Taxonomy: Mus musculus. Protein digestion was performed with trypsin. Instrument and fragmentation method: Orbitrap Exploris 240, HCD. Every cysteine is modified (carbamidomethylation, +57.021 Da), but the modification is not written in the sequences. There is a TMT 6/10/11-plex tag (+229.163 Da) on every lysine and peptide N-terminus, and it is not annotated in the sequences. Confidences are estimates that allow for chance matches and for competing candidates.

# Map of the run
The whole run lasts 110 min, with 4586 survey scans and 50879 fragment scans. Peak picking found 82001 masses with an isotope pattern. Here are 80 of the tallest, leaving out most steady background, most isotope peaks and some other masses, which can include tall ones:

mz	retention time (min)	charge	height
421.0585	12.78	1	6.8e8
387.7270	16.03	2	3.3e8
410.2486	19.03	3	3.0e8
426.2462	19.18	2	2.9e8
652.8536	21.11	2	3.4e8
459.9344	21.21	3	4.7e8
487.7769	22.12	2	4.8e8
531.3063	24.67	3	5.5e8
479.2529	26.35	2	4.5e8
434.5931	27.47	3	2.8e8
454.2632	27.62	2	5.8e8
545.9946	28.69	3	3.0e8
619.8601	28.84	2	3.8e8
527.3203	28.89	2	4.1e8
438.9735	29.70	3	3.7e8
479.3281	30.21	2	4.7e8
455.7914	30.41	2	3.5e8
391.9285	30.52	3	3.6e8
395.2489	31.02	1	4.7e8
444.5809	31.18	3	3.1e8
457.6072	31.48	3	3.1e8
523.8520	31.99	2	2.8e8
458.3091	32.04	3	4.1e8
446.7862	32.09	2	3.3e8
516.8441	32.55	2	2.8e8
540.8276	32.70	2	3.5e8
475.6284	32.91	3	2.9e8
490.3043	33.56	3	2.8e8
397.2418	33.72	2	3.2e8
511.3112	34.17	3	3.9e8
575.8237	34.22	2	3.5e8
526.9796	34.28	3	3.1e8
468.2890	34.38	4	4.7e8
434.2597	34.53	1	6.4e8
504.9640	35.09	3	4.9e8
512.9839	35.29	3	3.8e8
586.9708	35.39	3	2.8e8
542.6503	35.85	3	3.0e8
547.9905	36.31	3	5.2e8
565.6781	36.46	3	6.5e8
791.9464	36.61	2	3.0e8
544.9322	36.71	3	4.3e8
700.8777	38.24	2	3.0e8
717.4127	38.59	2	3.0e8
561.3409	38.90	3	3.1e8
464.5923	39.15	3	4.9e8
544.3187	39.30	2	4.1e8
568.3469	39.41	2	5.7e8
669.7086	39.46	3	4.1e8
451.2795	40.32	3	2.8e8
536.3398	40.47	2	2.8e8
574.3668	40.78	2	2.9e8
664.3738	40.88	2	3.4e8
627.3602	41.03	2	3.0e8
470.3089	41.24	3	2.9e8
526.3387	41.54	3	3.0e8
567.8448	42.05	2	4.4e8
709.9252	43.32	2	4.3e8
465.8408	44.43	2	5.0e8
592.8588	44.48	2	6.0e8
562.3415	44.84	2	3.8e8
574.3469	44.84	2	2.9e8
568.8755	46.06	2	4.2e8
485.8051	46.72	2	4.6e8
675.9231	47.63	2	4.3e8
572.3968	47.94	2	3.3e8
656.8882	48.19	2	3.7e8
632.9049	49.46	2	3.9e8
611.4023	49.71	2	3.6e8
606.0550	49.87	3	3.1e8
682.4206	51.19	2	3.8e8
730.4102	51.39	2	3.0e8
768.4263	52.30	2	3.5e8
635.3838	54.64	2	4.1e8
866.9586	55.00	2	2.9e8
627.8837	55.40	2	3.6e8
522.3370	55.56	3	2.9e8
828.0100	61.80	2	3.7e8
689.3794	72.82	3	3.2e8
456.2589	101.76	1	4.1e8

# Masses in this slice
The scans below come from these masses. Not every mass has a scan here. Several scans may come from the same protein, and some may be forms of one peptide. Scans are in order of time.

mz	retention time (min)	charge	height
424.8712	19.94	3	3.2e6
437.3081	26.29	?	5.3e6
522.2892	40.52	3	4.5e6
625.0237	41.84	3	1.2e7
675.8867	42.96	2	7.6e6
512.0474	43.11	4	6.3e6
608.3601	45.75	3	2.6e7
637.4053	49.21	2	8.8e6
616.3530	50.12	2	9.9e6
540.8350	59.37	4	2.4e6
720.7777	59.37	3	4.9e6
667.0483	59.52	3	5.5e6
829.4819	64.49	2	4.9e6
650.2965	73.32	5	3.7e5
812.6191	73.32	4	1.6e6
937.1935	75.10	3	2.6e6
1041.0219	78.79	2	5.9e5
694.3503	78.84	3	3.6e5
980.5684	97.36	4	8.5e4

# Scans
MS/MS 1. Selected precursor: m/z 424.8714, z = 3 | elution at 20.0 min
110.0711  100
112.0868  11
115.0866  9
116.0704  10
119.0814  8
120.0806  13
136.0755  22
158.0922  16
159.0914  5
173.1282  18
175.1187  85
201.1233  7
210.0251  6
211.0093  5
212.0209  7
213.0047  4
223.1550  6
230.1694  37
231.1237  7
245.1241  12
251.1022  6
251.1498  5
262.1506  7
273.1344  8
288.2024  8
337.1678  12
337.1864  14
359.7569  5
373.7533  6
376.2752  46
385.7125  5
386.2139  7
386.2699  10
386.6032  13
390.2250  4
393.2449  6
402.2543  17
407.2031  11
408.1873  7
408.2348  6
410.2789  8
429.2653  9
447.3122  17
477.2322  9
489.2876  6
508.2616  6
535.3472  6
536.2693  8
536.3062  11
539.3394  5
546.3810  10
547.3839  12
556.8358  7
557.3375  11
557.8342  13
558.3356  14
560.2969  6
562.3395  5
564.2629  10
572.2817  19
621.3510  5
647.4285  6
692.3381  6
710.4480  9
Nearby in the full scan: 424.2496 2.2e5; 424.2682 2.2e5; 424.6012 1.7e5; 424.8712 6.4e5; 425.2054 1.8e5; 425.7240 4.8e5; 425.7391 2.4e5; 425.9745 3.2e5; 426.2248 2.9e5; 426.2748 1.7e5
Fragment matches: 175.12 y1 +R, 262.15 y2 +S, 572.28 y4 +FY, 477.23 b2 +SC, 564.26 b3 +S, 158.09 y1-NH3, 245.12 y2-NH3, 407.20 y3-H2O, 408.19 y3-NH3, 536.27 a3, 110.07 imm H, 112.09 imm R-NH3, 120.08 imm F, 136.08 imm Y, 230.17 intact tag
Ranking:
1) SCSHFYSR - strong, 95%
Source protein: Flavin-containing monooxygenase 3 (Fmo3, P97501)

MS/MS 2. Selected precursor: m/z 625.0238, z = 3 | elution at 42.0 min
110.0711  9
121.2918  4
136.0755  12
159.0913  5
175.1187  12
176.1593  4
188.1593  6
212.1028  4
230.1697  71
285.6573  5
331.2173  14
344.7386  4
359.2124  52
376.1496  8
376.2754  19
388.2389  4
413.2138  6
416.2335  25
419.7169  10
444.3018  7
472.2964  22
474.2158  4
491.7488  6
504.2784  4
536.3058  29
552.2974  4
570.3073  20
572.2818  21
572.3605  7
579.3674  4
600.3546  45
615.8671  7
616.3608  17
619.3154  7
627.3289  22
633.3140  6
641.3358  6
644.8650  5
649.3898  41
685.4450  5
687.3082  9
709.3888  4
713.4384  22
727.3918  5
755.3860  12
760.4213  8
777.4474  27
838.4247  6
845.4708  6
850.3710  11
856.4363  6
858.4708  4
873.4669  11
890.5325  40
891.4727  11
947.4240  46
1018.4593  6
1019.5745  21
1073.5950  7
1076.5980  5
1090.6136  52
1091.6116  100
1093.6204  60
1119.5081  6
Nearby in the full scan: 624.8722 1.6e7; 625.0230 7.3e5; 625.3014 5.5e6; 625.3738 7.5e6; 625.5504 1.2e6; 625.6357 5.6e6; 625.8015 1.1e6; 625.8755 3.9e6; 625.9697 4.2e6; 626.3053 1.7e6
Fragment matches: 175.12 y1 +R, 644.87 b7++, 709.39 b8++ +E, 230.17 intact tag
Ranking:
1) KEPVFNDELPAR - strong, 90%
Source protein: Flavin-containing monooxygenase 3 (Fmo3, P97501)
Probably mixed in: GEPGGQTAPYDFYSR (3+, m/z 625.30): 416.23 b2, 570.31 b4, 572.28 y4, 627.33 b5, 687.31 y5, 755.39 b6, 850.37 y6, 856.44 b7, 947.42 y7, 1018.46 y8, 1119.51 y9

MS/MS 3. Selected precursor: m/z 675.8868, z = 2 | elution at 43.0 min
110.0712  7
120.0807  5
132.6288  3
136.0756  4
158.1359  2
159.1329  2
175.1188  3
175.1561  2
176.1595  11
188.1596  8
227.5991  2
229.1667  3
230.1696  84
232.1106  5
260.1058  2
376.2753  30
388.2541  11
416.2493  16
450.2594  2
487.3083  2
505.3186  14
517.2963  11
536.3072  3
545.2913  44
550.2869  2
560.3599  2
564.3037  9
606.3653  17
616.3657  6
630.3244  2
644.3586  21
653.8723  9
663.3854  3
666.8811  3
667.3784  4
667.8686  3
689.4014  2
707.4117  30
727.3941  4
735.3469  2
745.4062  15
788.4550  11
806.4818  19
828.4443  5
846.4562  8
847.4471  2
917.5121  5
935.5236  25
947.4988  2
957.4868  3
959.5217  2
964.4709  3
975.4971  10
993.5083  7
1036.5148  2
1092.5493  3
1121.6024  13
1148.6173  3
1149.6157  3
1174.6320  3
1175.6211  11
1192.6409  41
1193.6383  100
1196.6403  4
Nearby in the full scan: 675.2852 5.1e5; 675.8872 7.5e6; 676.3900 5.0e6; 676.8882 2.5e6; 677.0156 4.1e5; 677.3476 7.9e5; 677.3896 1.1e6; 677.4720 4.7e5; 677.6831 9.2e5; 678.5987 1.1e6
Fragment matches: 376.28 y1 +K, 505.32 y2 +E, 606.37 y3 +T, 707.41 y4 +T, 806.48 y5 +V, 935.52 y6 +E, 416.25 b1 +W, 545.29 b2 +E, 644.36 b3 +V, 745.41 b4 +T, 846.46 b5 +T, 975.50 b6 +E, 487.31 y2-H2O, 689.40 y4-H2O, 917.51 y6-H2O, 727.39 b4-H2O, 828.44 b5-H2O, 957.49 b6-H2O, 388.25 a1, 517.30 a2, 616.37 a3, 947.50 a6, 666.88 parent-H2O++, 667.38 parent-NH3++, 230.17 intact tag
Ranking:
1) WEVTTEK - very strong, 99%
Source protein: Flavin-containing monooxygenase 3 (Fmo3, P97501)

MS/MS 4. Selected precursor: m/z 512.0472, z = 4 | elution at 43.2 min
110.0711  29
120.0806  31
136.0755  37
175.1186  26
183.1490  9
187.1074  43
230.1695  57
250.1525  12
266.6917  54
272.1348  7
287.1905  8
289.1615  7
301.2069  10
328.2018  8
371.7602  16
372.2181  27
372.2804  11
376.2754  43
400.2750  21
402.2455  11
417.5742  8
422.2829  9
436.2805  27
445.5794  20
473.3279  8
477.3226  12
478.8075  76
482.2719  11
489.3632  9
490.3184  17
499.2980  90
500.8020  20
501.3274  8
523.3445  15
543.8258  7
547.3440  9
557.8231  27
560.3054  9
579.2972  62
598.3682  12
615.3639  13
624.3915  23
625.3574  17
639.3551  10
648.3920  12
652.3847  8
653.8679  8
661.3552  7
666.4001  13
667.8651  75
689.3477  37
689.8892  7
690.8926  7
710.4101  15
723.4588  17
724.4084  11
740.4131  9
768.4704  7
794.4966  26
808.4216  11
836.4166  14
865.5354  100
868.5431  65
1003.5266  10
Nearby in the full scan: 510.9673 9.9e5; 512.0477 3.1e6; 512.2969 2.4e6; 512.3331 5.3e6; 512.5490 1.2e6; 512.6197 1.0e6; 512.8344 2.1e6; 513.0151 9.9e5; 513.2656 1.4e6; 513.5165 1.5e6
Fragment matches: 175.12 y1 +R, 289.16 y2 +N, 402.25 y3 +L, 499.30 y4 +P, 250.15 y4++, 598.37 y5 +V, 768.47 y7 +GL, 436.28 b3++ +FKH, 500.80 b4++ +E, 557.82 b5++ +N, 372.22 b5+++, 639.36 b6++ +Y, 667.87 b7++ +G, 445.58 b7+++, 724.41 b8++ +L, 272.13 y2-NH3, 482.27 y4-NH3, 579.30 y10-NH3++, 110.07 imm H, 120.08 imm F, 136.08 imm Y, 230.17 intact tag
Ranking:
1) FKHENYGLVPLNR - very strong, 99%
Source protein: Flavin-containing monooxygenase 3 (Fmo3, P97501)

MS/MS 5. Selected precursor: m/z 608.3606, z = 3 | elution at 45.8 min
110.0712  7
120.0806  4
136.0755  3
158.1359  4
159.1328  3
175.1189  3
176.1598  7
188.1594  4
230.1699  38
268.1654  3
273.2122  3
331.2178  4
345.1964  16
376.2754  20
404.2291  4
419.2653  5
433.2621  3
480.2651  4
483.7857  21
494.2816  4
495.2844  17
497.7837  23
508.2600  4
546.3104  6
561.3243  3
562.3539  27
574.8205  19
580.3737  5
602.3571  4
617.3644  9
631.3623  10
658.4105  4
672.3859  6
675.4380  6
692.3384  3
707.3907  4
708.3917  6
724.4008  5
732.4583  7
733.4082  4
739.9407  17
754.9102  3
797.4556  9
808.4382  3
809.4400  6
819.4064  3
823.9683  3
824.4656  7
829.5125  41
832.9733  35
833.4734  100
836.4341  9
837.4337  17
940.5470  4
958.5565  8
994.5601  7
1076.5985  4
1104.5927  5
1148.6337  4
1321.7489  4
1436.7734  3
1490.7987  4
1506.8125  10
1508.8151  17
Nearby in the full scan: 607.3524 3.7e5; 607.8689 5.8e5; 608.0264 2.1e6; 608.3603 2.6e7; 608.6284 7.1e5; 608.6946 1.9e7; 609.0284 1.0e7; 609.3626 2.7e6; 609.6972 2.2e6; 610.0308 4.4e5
Fragment matches: 376.28 y1 +K, 562.35 y2 +W, 675.44 y3 +I, 732.46 y4 +G, 829.51 y5 +P, 958.56 y6 +E, 658.41 y7++ +K, 739.94 y8++ +Y, 345.20 b1 +D, 508.26 b2 +Y, 433.26 b3++ +K, 994.56 b4 +E, 497.78 b4++, 546.31 b5++ +P, 1148.63 b6 +G, 574.82 b6++, 631.36 b7++ +I, 724.40 b8++ +W, 940.55 y6-H2O, 480.27 a2, 602.36 parent-H2O+++, 268.17 int. PGI, 136.08 imm Y, 230.17 intact tag
Ranking:
1) DYKEPGIWK - very strong, 99%
Source protein: Flavin-containing monooxygenase 3 (Fmo3, P97501)

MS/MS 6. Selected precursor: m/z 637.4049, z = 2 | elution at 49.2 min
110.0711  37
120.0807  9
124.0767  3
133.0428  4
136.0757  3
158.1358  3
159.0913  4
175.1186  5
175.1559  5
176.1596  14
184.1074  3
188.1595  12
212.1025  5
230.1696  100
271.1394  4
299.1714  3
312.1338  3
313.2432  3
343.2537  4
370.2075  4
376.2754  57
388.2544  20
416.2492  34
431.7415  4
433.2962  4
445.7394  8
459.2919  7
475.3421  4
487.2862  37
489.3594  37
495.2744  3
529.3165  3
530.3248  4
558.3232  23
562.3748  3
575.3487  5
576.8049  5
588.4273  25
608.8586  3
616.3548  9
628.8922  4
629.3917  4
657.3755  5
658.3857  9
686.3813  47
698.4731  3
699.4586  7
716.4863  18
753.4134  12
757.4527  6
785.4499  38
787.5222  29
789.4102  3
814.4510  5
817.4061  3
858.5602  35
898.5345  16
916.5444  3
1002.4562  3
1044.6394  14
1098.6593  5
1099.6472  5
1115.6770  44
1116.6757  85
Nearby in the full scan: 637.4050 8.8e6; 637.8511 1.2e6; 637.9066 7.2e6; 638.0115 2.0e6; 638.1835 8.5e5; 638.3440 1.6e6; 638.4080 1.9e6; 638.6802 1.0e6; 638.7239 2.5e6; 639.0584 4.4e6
Fragment matches: 376.28 y1 +K, 489.36 y2 +I, 588.43 y3 +V, 716.49 y4 +Q, 787.52 y5 +A, 858.56 y6 +A, 416.25 b1 +W, 487.29 b2 +A, 558.32 b3 +A, 686.38 b4 +Q, 785.45 b5 +V, 898.53 b6 +I, 698.47 y4-H2O, 699.46 y4-NH3, 388.25 a1, 459.29 a2, 530.32 a3, 658.39 a4, 757.45 a5, 628.89 parent-NH3++, 271.14 int. AAQ, 299.17 int. AQV, 370.21 int. AAQV, 159.09 imm W, 230.17 intact tag, 629.39 parent-NH3++ M+1
Ranking:
1) WAAQVIK - very strong, 99%
Source protein: Flavin-containing monooxygenase 3 (Fmo3, P97501)

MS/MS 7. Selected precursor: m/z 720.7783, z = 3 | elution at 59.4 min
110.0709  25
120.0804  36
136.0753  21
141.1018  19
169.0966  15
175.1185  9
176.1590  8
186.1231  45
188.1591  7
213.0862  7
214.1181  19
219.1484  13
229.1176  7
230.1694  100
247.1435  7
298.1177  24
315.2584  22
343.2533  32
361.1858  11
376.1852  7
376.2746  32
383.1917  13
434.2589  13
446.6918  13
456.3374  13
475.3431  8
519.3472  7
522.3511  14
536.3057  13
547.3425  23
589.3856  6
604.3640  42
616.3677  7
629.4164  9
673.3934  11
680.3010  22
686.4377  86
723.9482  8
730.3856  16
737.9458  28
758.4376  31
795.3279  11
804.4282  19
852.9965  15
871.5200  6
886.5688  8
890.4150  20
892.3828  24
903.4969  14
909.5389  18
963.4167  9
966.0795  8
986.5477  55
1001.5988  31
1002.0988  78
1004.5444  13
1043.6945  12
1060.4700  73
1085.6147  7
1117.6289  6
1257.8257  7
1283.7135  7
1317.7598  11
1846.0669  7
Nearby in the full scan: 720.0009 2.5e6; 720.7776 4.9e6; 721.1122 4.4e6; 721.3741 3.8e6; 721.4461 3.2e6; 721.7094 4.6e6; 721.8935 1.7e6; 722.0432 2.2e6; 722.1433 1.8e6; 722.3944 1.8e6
Fragment matches: 376.27 y1 +K, 475.34 y2 +V, 589.39 y3 +N, 686.44 y4 +P, 1043.69 y5 +K, 522.35 y5++, 1257.83 y7 +TI, 629.42 y7++, 853.00 y11++, 909.54 y12++ +L, 343.25 b1 +I, 456.34 b2 +L, 616.37 b3 +C, 673.39 b4 +G, 804.43 b5 +M, 903.50 b6 +V, 1004.54 b7 +T, 1117.63 b8 +I, 737.95 b9++ +K, 315.26 a1, 230.17 intact tag
Ranking:
1) ILCGMVTIKPNVK - very strong, 99%
Source protein: Flavin-containing monooxygenase 3 (Fmo3, P97501)

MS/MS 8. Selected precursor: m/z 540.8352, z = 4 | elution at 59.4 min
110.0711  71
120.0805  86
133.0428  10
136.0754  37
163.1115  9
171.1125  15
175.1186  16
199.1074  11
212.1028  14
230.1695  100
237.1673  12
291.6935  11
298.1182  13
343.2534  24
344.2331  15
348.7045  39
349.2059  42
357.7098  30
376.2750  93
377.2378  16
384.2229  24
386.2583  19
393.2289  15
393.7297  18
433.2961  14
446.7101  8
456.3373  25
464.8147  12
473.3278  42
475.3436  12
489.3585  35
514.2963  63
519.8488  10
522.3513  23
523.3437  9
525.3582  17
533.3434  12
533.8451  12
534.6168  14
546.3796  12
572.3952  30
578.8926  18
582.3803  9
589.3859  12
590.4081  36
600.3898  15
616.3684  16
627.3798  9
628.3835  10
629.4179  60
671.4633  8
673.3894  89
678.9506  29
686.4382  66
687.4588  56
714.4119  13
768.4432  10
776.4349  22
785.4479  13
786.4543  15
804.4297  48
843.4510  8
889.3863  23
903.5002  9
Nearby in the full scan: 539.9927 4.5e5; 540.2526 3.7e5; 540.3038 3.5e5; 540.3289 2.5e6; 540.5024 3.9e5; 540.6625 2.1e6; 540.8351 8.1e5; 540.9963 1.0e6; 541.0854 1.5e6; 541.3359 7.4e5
The same neutral mass as scan 7, in a different charge state and at about the same time. Recurring here: that scan's b5, b6, y1, y2, y3, y4, y5++ and y7++.
Fragment matches: 376.28 y1 +K, 475.34 y2 +V, 589.39 y3 +N, 686.44 y4 +P, 522.35 y5++ +K, 578.89 y6++ +I, 629.42 y7++ +T, 678.95 y8++ +V, 343.25 b1 +I, 456.34 b2 +L, 616.37 b3 +C, 673.39 b4 +G, 804.43 b5 +M, 903.50 b6 +V, 776.43 a5, 572.40 int. TIK, 671.46 int. VTIK, 133.04 imm C(cam), 230.17 intact tag
Ranking:
1) ILCGMVTIKPNVK - very strong, 99%
Source protein: Flavin-containing monooxygenase 3 (Fmo3, P97501)

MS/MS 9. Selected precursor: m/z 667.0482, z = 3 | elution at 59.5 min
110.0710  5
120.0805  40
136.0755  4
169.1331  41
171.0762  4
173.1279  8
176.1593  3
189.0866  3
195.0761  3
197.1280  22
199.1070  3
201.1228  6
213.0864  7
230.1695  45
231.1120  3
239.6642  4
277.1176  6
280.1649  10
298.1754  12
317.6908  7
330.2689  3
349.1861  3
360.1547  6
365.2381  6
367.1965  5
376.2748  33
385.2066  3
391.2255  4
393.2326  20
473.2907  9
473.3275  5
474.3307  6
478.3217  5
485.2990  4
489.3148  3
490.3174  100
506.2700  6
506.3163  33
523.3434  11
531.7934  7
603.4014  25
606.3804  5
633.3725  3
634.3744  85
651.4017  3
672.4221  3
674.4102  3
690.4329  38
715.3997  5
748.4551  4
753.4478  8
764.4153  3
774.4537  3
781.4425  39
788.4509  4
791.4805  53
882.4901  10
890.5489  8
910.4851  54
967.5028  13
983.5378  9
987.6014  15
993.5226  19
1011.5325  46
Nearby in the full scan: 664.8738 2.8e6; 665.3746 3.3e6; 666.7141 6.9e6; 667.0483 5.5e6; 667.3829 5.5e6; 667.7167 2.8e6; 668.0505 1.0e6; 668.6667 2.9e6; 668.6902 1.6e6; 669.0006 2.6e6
Fragment matches: 376.27 y1 +K, 490.32 y2 +N, 603.40 y3 +I, 690.43 y4 +S, 791.48 y5 +T, 890.55 y6 +V, 987.60 y7 +P, 393.23 b1 +Y, 506.32 b2 +I, 634.37 b3 +Q, 781.44 b4 +F, 910.49 b5 +E, 1011.53 b6 +T, 473.29 y2-NH3, 672.42 y4-H2O, 774.45 y5-NH3, 485.30 y7-H2O++, 764.42 b4-NH3, 993.52 b6-H2O, 365.24 a1, 478.32 a2, 606.38 a3, 753.45 a4, 882.49 a5, 983.54 a6, 169.13 int. PV-CO, 171.08 int. TS-H2O, 173.13 int. VT-CO, 189.09 int. TS, 197.13 int. PV, 199.11 int. TP, 201.12 int. VT, 277.12 int. FE, 280.16 int. TPV-H2O, 298.18 int. TPV, 385.21 int. PVTS, 120.08 imm F, 136.08 imm Y, 230.17 intact tag
Ranking:
1) YIQFETPVTSINK isolated at M+1 - very strong, 99%
Source protein: Flavin-containing monooxygenase 3 (Fmo3, P97501)

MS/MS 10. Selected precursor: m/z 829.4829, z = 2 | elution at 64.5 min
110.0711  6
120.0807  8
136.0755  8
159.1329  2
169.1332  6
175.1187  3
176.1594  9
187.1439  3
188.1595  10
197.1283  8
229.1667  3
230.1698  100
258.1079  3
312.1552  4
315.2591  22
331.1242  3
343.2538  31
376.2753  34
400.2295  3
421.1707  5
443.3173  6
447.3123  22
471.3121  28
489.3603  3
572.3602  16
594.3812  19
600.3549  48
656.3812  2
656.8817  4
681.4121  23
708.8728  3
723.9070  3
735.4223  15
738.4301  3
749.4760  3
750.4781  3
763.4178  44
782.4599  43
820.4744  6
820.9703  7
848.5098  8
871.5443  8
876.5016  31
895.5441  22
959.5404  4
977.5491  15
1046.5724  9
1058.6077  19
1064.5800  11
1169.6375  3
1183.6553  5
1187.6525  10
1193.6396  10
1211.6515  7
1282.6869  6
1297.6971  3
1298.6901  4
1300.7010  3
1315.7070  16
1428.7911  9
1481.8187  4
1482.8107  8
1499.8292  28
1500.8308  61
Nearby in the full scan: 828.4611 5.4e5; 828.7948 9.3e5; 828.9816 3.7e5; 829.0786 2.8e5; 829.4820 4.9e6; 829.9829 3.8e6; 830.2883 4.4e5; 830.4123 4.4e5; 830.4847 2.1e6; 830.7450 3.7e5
Fragment matches: 376.28 y1 +K, 447.31 y2 +A, 594.38 y3 +F, 681.41 y4 +S, 782.46 y5 +T, 895.54 y6 +I, 1058.61 y7 +Y, 1187.65 y8 +E, 1315.71 y9 +Q, 343.25 b1 +L, 471.31 b2 +Q, 600.35 b3 +E, 763.42 b4 +Y, 876.50 b5 +I, 977.55 b6 +T, 1064.58 b7 +S, 1211.65 b8 +F, 1282.69 b9 +A, 1169.64 y8-H2O, 1297.70 y9-H2O, 1298.69 y9-NH3, 959.54 b6-H2O, 1046.57 b7-H2O, 1193.64 b8-H2O, 315.26 a1, 443.32 a2, 572.36 a3, 735.42 a4, 848.51 a5, 1183.66 a8, 820.47 parent-H2O++, 820.97 parent-NH3++, 258.11 int. QE, 421.17 int. QEY, 120.08 imm F, 136.08 imm Y, 230.17 intact tag
Ranking:
1) LQEYITSFAK - very strong, 99%
Source protein: Flavin-containing monooxygenase 3 (Fmo3, P97501)

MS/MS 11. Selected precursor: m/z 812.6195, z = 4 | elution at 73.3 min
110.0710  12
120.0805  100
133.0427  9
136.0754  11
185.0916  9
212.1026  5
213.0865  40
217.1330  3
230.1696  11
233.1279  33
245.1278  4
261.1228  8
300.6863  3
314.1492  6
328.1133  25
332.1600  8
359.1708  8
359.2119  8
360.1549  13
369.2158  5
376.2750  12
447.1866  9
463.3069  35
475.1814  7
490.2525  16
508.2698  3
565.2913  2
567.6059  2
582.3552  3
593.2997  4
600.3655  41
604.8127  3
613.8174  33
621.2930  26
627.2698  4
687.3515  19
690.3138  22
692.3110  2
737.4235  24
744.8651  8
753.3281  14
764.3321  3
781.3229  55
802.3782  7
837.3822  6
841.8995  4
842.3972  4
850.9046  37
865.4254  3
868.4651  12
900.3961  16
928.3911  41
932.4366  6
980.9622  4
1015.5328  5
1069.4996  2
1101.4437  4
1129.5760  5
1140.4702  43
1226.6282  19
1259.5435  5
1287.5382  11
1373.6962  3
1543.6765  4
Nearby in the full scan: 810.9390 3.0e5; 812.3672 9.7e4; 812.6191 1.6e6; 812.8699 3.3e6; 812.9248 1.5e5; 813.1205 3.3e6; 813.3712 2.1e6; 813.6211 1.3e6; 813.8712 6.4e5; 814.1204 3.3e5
Fragment matches: 376.28 y1 +K, 463.31 y2 +S, 600.37 y3 +H, 300.69 y3++, 737.42 y4 +H, 369.22 y4++, 868.47 y5 +M, 1015.53 y6 +F, 508.27 y6++, 1129.58 y7 +N, 565.29 y7++, 1226.63 y8 +P, 613.82 y8++, 1373.70 y9 +F, 687.35 y9++, 744.87 y10++ +D, 802.38 y11++ +D, 850.90 y12++ +P, 567.61 y12+++, 932.44 y13++ +Y, 980.96 y14++ +P, 359.21 b1 +E, 490.25 b2 +M, 621.29 b3 +M, 781.32 b4 +C, 928.39 b5 +F, 1140.47 b7 +PD, 1287.54 b8 +F, 582.36 y3-H2O, 604.81 y8-H2O++, 841.90 y12-H2O++, 842.40 y12-NH3++, 593.30 a3, 753.33 a4, 900.40 a5, 1259.54 a8, 185.09 int. PD-CO, 212.10 int. PN, 213.09 int. PD, 217.13 int. FP-CO, 233.13 int. PY-CO, 245.13 int. FP, 261.12 int. PY, 328.11 int. PDD, 359.17 int. FPN, 360.15 int. FPD, 475.18 int. PDDF, 627.27 int. PNFMH, 764.33 int. PNFMHH, 110.07 imm H, 120.08 imm F, 133.04 imm C(cam), 136.08 imm Y, 230.17 intact tag
Ranking:
1) EMMCFPDFPYPDDFPNFMHHSK - very strong, 99%
Source protein: Flavin-containing monooxygenase 3 (Fmo3, P97501)

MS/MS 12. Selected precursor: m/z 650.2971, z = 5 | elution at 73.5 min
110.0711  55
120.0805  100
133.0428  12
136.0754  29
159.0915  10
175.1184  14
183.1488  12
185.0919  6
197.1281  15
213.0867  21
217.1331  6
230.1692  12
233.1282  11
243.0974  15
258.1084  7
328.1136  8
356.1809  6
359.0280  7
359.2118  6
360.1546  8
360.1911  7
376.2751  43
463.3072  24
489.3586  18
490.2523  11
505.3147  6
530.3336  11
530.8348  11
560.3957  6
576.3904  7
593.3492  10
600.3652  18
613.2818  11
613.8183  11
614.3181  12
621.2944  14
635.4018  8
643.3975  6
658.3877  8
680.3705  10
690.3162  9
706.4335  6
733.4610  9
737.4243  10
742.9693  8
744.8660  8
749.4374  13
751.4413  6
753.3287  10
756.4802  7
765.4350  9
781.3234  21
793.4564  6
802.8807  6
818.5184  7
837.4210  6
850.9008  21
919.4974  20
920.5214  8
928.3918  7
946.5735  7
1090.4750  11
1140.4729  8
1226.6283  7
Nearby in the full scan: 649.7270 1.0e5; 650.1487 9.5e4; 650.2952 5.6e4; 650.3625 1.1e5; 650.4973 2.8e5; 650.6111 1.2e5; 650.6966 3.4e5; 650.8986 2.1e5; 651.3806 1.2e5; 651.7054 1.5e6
Same neutral mass as scan 11, in a different charge state and at about the same time. Recurring here: scan 11's y1, y2, y3, y4, y8, y8++, y10++ and y12++.
Fragment matches: 376.28 y1 +K, 463.31 y2 +S, 600.37 y3 +H, 737.42 y4 +H, 1226.63 y8, 613.82 y8++, 744.87 y10++ +DF, 850.90 y12++ +PD, 359.21 b1 +E, 490.25 b2 +M, 621.29 b3 +M, 781.32 b4 +C, 928.39 b5 +F, 1140.47 b7 +PD, 753.33 a4, 185.09 int. PD-CO, 213.09 int. PD, 328.11 int. PDD, 360.15 int. FPD, 110.07 imm H, 120.08 imm F, 133.04 imm C(cam), 136.08 imm Y, 230.17 intact tag, 614.32 y8++ M+1
Ranking:
1) EMMCFPDFPYPDDFPNFMHHSK - very strong, 99%
Source protein: Flavin-containing monooxygenase 3 (Fmo3, P97501)

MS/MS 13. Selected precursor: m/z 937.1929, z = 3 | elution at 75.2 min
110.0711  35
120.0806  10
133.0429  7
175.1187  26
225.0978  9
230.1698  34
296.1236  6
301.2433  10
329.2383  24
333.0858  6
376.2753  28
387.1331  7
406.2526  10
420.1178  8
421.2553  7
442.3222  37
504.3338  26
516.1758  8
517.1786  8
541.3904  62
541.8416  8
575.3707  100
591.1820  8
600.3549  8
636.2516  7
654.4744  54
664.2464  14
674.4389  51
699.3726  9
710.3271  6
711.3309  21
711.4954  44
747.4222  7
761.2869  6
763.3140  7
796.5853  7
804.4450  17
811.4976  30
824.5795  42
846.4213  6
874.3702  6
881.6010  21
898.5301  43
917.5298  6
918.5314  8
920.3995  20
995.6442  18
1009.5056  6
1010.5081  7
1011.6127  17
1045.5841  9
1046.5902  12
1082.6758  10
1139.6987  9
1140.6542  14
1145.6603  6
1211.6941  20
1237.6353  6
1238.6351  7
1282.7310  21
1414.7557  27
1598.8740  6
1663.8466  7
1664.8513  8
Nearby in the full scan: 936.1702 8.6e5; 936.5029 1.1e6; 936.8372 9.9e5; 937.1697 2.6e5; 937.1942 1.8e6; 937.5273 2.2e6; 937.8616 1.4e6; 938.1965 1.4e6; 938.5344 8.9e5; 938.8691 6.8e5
Fragment matches: 376.28 y1 +K, 504.33 y2 +Q, 575.37 y3 +A, 674.44 y4 +V, 811.50 y5 +H, 406.25 y5++, 898.53 y6 +S, 1011.61 y7 +L, 1140.65 y8 +E, 1211.69 y9 +A, 1282.73 y10 +A, 329.24 b1 +V, 442.32 b2 +L, 541.39 b3 +V, 654.47 b4 +I, 711.50 b5 +G, 824.58 b6 +L, 881.60 b7 +G, 995.64 b8 +N, 1082.68 b9 +S, 1139.70 b10 +G, 1414.76 b12 +CD, 1598.87 b14 +IA, 301.24 a1, 796.59 a6, 225.10 int. SH, 333.09 int. GCD, 420.12 int. SGCD, 110.07 imm H, 133.04 imm C(cam), 230.17 intact tag
Ranking:
1) VLVIGLGNSGCDIAAELSHVAQK - very strong, 99%
Source protein: Flavin-containing monooxygenase 3 (Fmo3, P97501)
Probably mixed in: ELGAFGLQVPSELGGLGLSNTQYAR (3+, m/z 936.17): 175.12 y1, 600.35 b4, 747.42 b5, 804.45 b6, 917.53 b7, 1009.51 y9, 1045.58 b8

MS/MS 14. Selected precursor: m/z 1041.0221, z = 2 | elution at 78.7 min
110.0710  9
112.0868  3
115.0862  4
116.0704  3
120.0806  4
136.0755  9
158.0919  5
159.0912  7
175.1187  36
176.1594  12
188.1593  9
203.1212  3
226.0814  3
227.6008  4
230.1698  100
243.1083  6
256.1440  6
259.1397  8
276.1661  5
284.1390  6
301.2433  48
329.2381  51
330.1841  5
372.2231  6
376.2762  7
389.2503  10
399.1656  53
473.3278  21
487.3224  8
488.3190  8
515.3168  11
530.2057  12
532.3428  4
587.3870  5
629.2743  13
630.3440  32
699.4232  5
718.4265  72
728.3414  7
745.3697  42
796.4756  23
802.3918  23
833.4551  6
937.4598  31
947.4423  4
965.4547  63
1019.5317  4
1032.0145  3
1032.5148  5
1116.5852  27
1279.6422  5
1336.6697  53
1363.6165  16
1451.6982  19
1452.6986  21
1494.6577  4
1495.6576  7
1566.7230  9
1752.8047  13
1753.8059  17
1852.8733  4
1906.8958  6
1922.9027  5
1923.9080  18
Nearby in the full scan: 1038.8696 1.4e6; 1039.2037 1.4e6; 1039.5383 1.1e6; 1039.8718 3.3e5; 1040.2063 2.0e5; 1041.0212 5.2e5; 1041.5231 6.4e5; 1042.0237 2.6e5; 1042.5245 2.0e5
Fragment matches: 175.12 y1 +R, 276.17 y2 +T, 389.25 y3 +L, 488.32 y4 +V, 587.39 y5 +V, 718.43 y6 +M, 833.46 y7 +D, 1019.53 y8 +W, 1116.59 y9 +P, 1279.64 y10 +Y, 1336.67 y11 +G, 1451.70 y12 +D, 1566.72 y13 +D, 1752.80 y14 +W, 329.24 b1 +V, 515.32 b2 +W, 630.34 b3 +D, 745.37 b4 +D, 802.39 b5 +G, 965.45 b6 +Y, 1363.62 b9 +PWD, 1494.66 b10 +M, 158.09 y1-NH3, 259.14 y2-NH3, 372.22 y3-NH3, 947.44 b6-H2O, 301.24 a1, 487.32 a2, 937.46 a6, 1032.01 parent-H2O++, 1032.51 parent-NH3++, 256.14 int. PW-CO, 284.14 int. PW, 330.18 int. MVV, 399.17 int. PWD, 530.21 int. PWDM, 629.27 int. PWDMV, 728.34 int. PWDMVV, 112.09 imm R-NH3, 136.08 imm Y, 159.09 imm W, 230.17 intact tag, 1452.70 y12 M+1, 1753.81 y14 M+1
Ranking:
1) VWDDGYPWDMVVLTR - very strong, 99%
Source protein: Flavin-containing monooxygenase 3 (Fmo3, P97501)

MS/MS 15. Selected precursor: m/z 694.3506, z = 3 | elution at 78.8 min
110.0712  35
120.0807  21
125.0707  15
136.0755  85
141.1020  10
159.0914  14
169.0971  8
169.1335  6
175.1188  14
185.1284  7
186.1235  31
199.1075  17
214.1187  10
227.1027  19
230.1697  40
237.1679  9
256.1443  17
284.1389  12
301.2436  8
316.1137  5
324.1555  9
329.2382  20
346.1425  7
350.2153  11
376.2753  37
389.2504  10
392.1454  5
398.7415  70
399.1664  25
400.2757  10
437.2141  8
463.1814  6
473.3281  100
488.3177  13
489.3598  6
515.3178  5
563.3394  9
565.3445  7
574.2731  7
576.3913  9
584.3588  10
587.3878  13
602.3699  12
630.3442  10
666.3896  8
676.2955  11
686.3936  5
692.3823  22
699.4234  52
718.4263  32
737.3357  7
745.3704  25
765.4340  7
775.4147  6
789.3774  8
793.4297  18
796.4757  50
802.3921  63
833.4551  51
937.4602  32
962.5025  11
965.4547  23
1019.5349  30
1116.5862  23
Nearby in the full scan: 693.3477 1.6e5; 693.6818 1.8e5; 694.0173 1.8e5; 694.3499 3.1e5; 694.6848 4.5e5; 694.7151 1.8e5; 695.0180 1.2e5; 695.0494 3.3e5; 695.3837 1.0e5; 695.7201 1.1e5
Same neutral mass as scan 14, in a different charge state and at about the same time. Shared peaks include scan 14's y1, y3, y4, y5, y6, y7, y8 and y9.
Fragment matches: 175.12 y1 +R, 389.25 y3 +LT, 488.32 y4 +V, 587.39 y5 +V, 718.43 y6 +M, 833.46 y7 +D, 1019.53 y8 +W, 1116.59 y9 +P, 329.24 b1 +V, 515.32 b2 +W, 630.34 b3 +D, 745.37 b4 +D, 802.39 b5 +G, 965.45 b6 +Y, 186.12 y3-H2O++, 301.24 a1, 937.46 a6, 346.14 int. DMV, 399.17 int. PWD, 136.08 imm Y, 159.09 imm W, 230.17 intact tag
Ranking:
1) VWDDGYPWDMVVLTR - very strong, 99%
Source protein: Flavin-containing monooxygenase 3 (Fmo3, P97501)

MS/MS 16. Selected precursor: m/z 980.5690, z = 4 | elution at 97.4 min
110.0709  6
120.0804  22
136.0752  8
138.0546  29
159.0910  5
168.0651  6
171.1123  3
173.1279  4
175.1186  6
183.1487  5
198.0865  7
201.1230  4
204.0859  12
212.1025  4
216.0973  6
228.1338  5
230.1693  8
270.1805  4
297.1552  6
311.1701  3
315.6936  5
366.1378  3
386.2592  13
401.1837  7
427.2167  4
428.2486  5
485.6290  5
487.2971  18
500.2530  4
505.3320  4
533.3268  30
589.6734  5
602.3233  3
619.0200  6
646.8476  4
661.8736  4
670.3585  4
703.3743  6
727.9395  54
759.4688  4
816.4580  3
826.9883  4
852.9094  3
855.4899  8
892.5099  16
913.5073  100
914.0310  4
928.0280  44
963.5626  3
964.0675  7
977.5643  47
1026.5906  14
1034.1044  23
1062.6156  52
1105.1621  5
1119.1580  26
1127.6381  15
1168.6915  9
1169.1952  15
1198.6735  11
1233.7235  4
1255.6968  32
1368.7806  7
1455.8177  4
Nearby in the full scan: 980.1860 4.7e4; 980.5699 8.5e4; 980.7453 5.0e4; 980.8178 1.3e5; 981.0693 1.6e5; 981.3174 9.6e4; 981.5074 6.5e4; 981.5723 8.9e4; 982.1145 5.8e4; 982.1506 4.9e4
Fragment matches: 175.12 y1 +R, 487.30 y4 +LQA, 602.32 y5 +D, 703.37 y6 +T, 816.46 y7 +I, 913.51 y8 +P, 1026.59 y9 +I, 1127.64 y10 +T, 1198.67 y11 +A, 1255.70 y12 +G, 1368.78 y13 +L, 1455.82 y14 +S, 386.26 b2 +GV, 533.33 b3 +F, 855.49 b6 +PPQ, 727.94 b9++ +LEK, 826.99 b11++ +PT, 892.51 b12++ +M, 928.03 b13++ +A, 977.56 b14++ +V, 1034.10 b15++ +I, 1062.62 b16++ +G, 1119.16 b17++ +L, 1168.69 b18++ +V, 505.33 a3, 171.11 int. AV, 173.13 int. SL-CO, 198.09 int. QS-H2O, 201.12 int. SL, 216.10 int. QS, 228.13 int. VQ, 270.18 int. VIG, 401.18 int. PTMA, 427.22 int. PITD, 428.25 int. LVQS, 500.25 int. PTMAV, 120.08 imm F, 230.17 intact tag, 1169.20 b18++ M+1
Ranking:
1) GVFPPQLEKPTMAVIGLVQSLGATIPITDLQAR - very strong, 99%
Source protein: Flavin-containing monooxygenase 3 (Fmo3, P97501)

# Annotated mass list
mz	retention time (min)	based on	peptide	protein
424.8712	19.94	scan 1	SCSHFYSR	Fmo3
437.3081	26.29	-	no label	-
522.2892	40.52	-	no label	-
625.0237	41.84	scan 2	KEPVFNDELPAR	Fmo3
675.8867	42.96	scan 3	WEVTTEK	Fmo3
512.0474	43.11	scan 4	FKHENYGLVPLNR	Fmo3
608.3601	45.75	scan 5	DYKEPGIWK	Fmo3
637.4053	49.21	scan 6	WAAQVIK	Fmo3
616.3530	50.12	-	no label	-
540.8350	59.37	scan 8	ILCGMVTIKPNVK	Fmo3
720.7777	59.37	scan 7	ILCGMVTIKPNVK	Fmo3
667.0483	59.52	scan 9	YIQFETPVTSINK isolated at M+1	Fmo3
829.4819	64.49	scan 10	LQEYITSFAK	Fmo3
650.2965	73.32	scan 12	EMMCFPDFPYPDDFPNFMHHSK	Fmo3
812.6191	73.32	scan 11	EMMCFPDFPYPDDFPNFMHHSK	Fmo3
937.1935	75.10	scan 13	VLVIGLGNSGCDIAAELSHVAQK	Fmo3
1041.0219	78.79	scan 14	VWDDGYPWDMVVLTR	Fmo3
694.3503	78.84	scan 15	VWDDGYPWDMVVLTR	Fmo3
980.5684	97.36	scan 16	GVFPPQLEKPTMAVIGLVQSLGATIPITDLQAR	Fmo3

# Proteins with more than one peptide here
- Scans 1, 2, 3, 4, 5, 6, 7, 8, 9, 10, 11, 12, 13, 14, 15 and 16: 13 peptides of Flavin-containing monooxygenase 3 (Fmo3, P97501). These scans cover residues 65-96, 103-115, 125-131, 175-183, 187-209, 224-238, 264-276, 280-304, 355-394 and 508-515 of its 534 residues.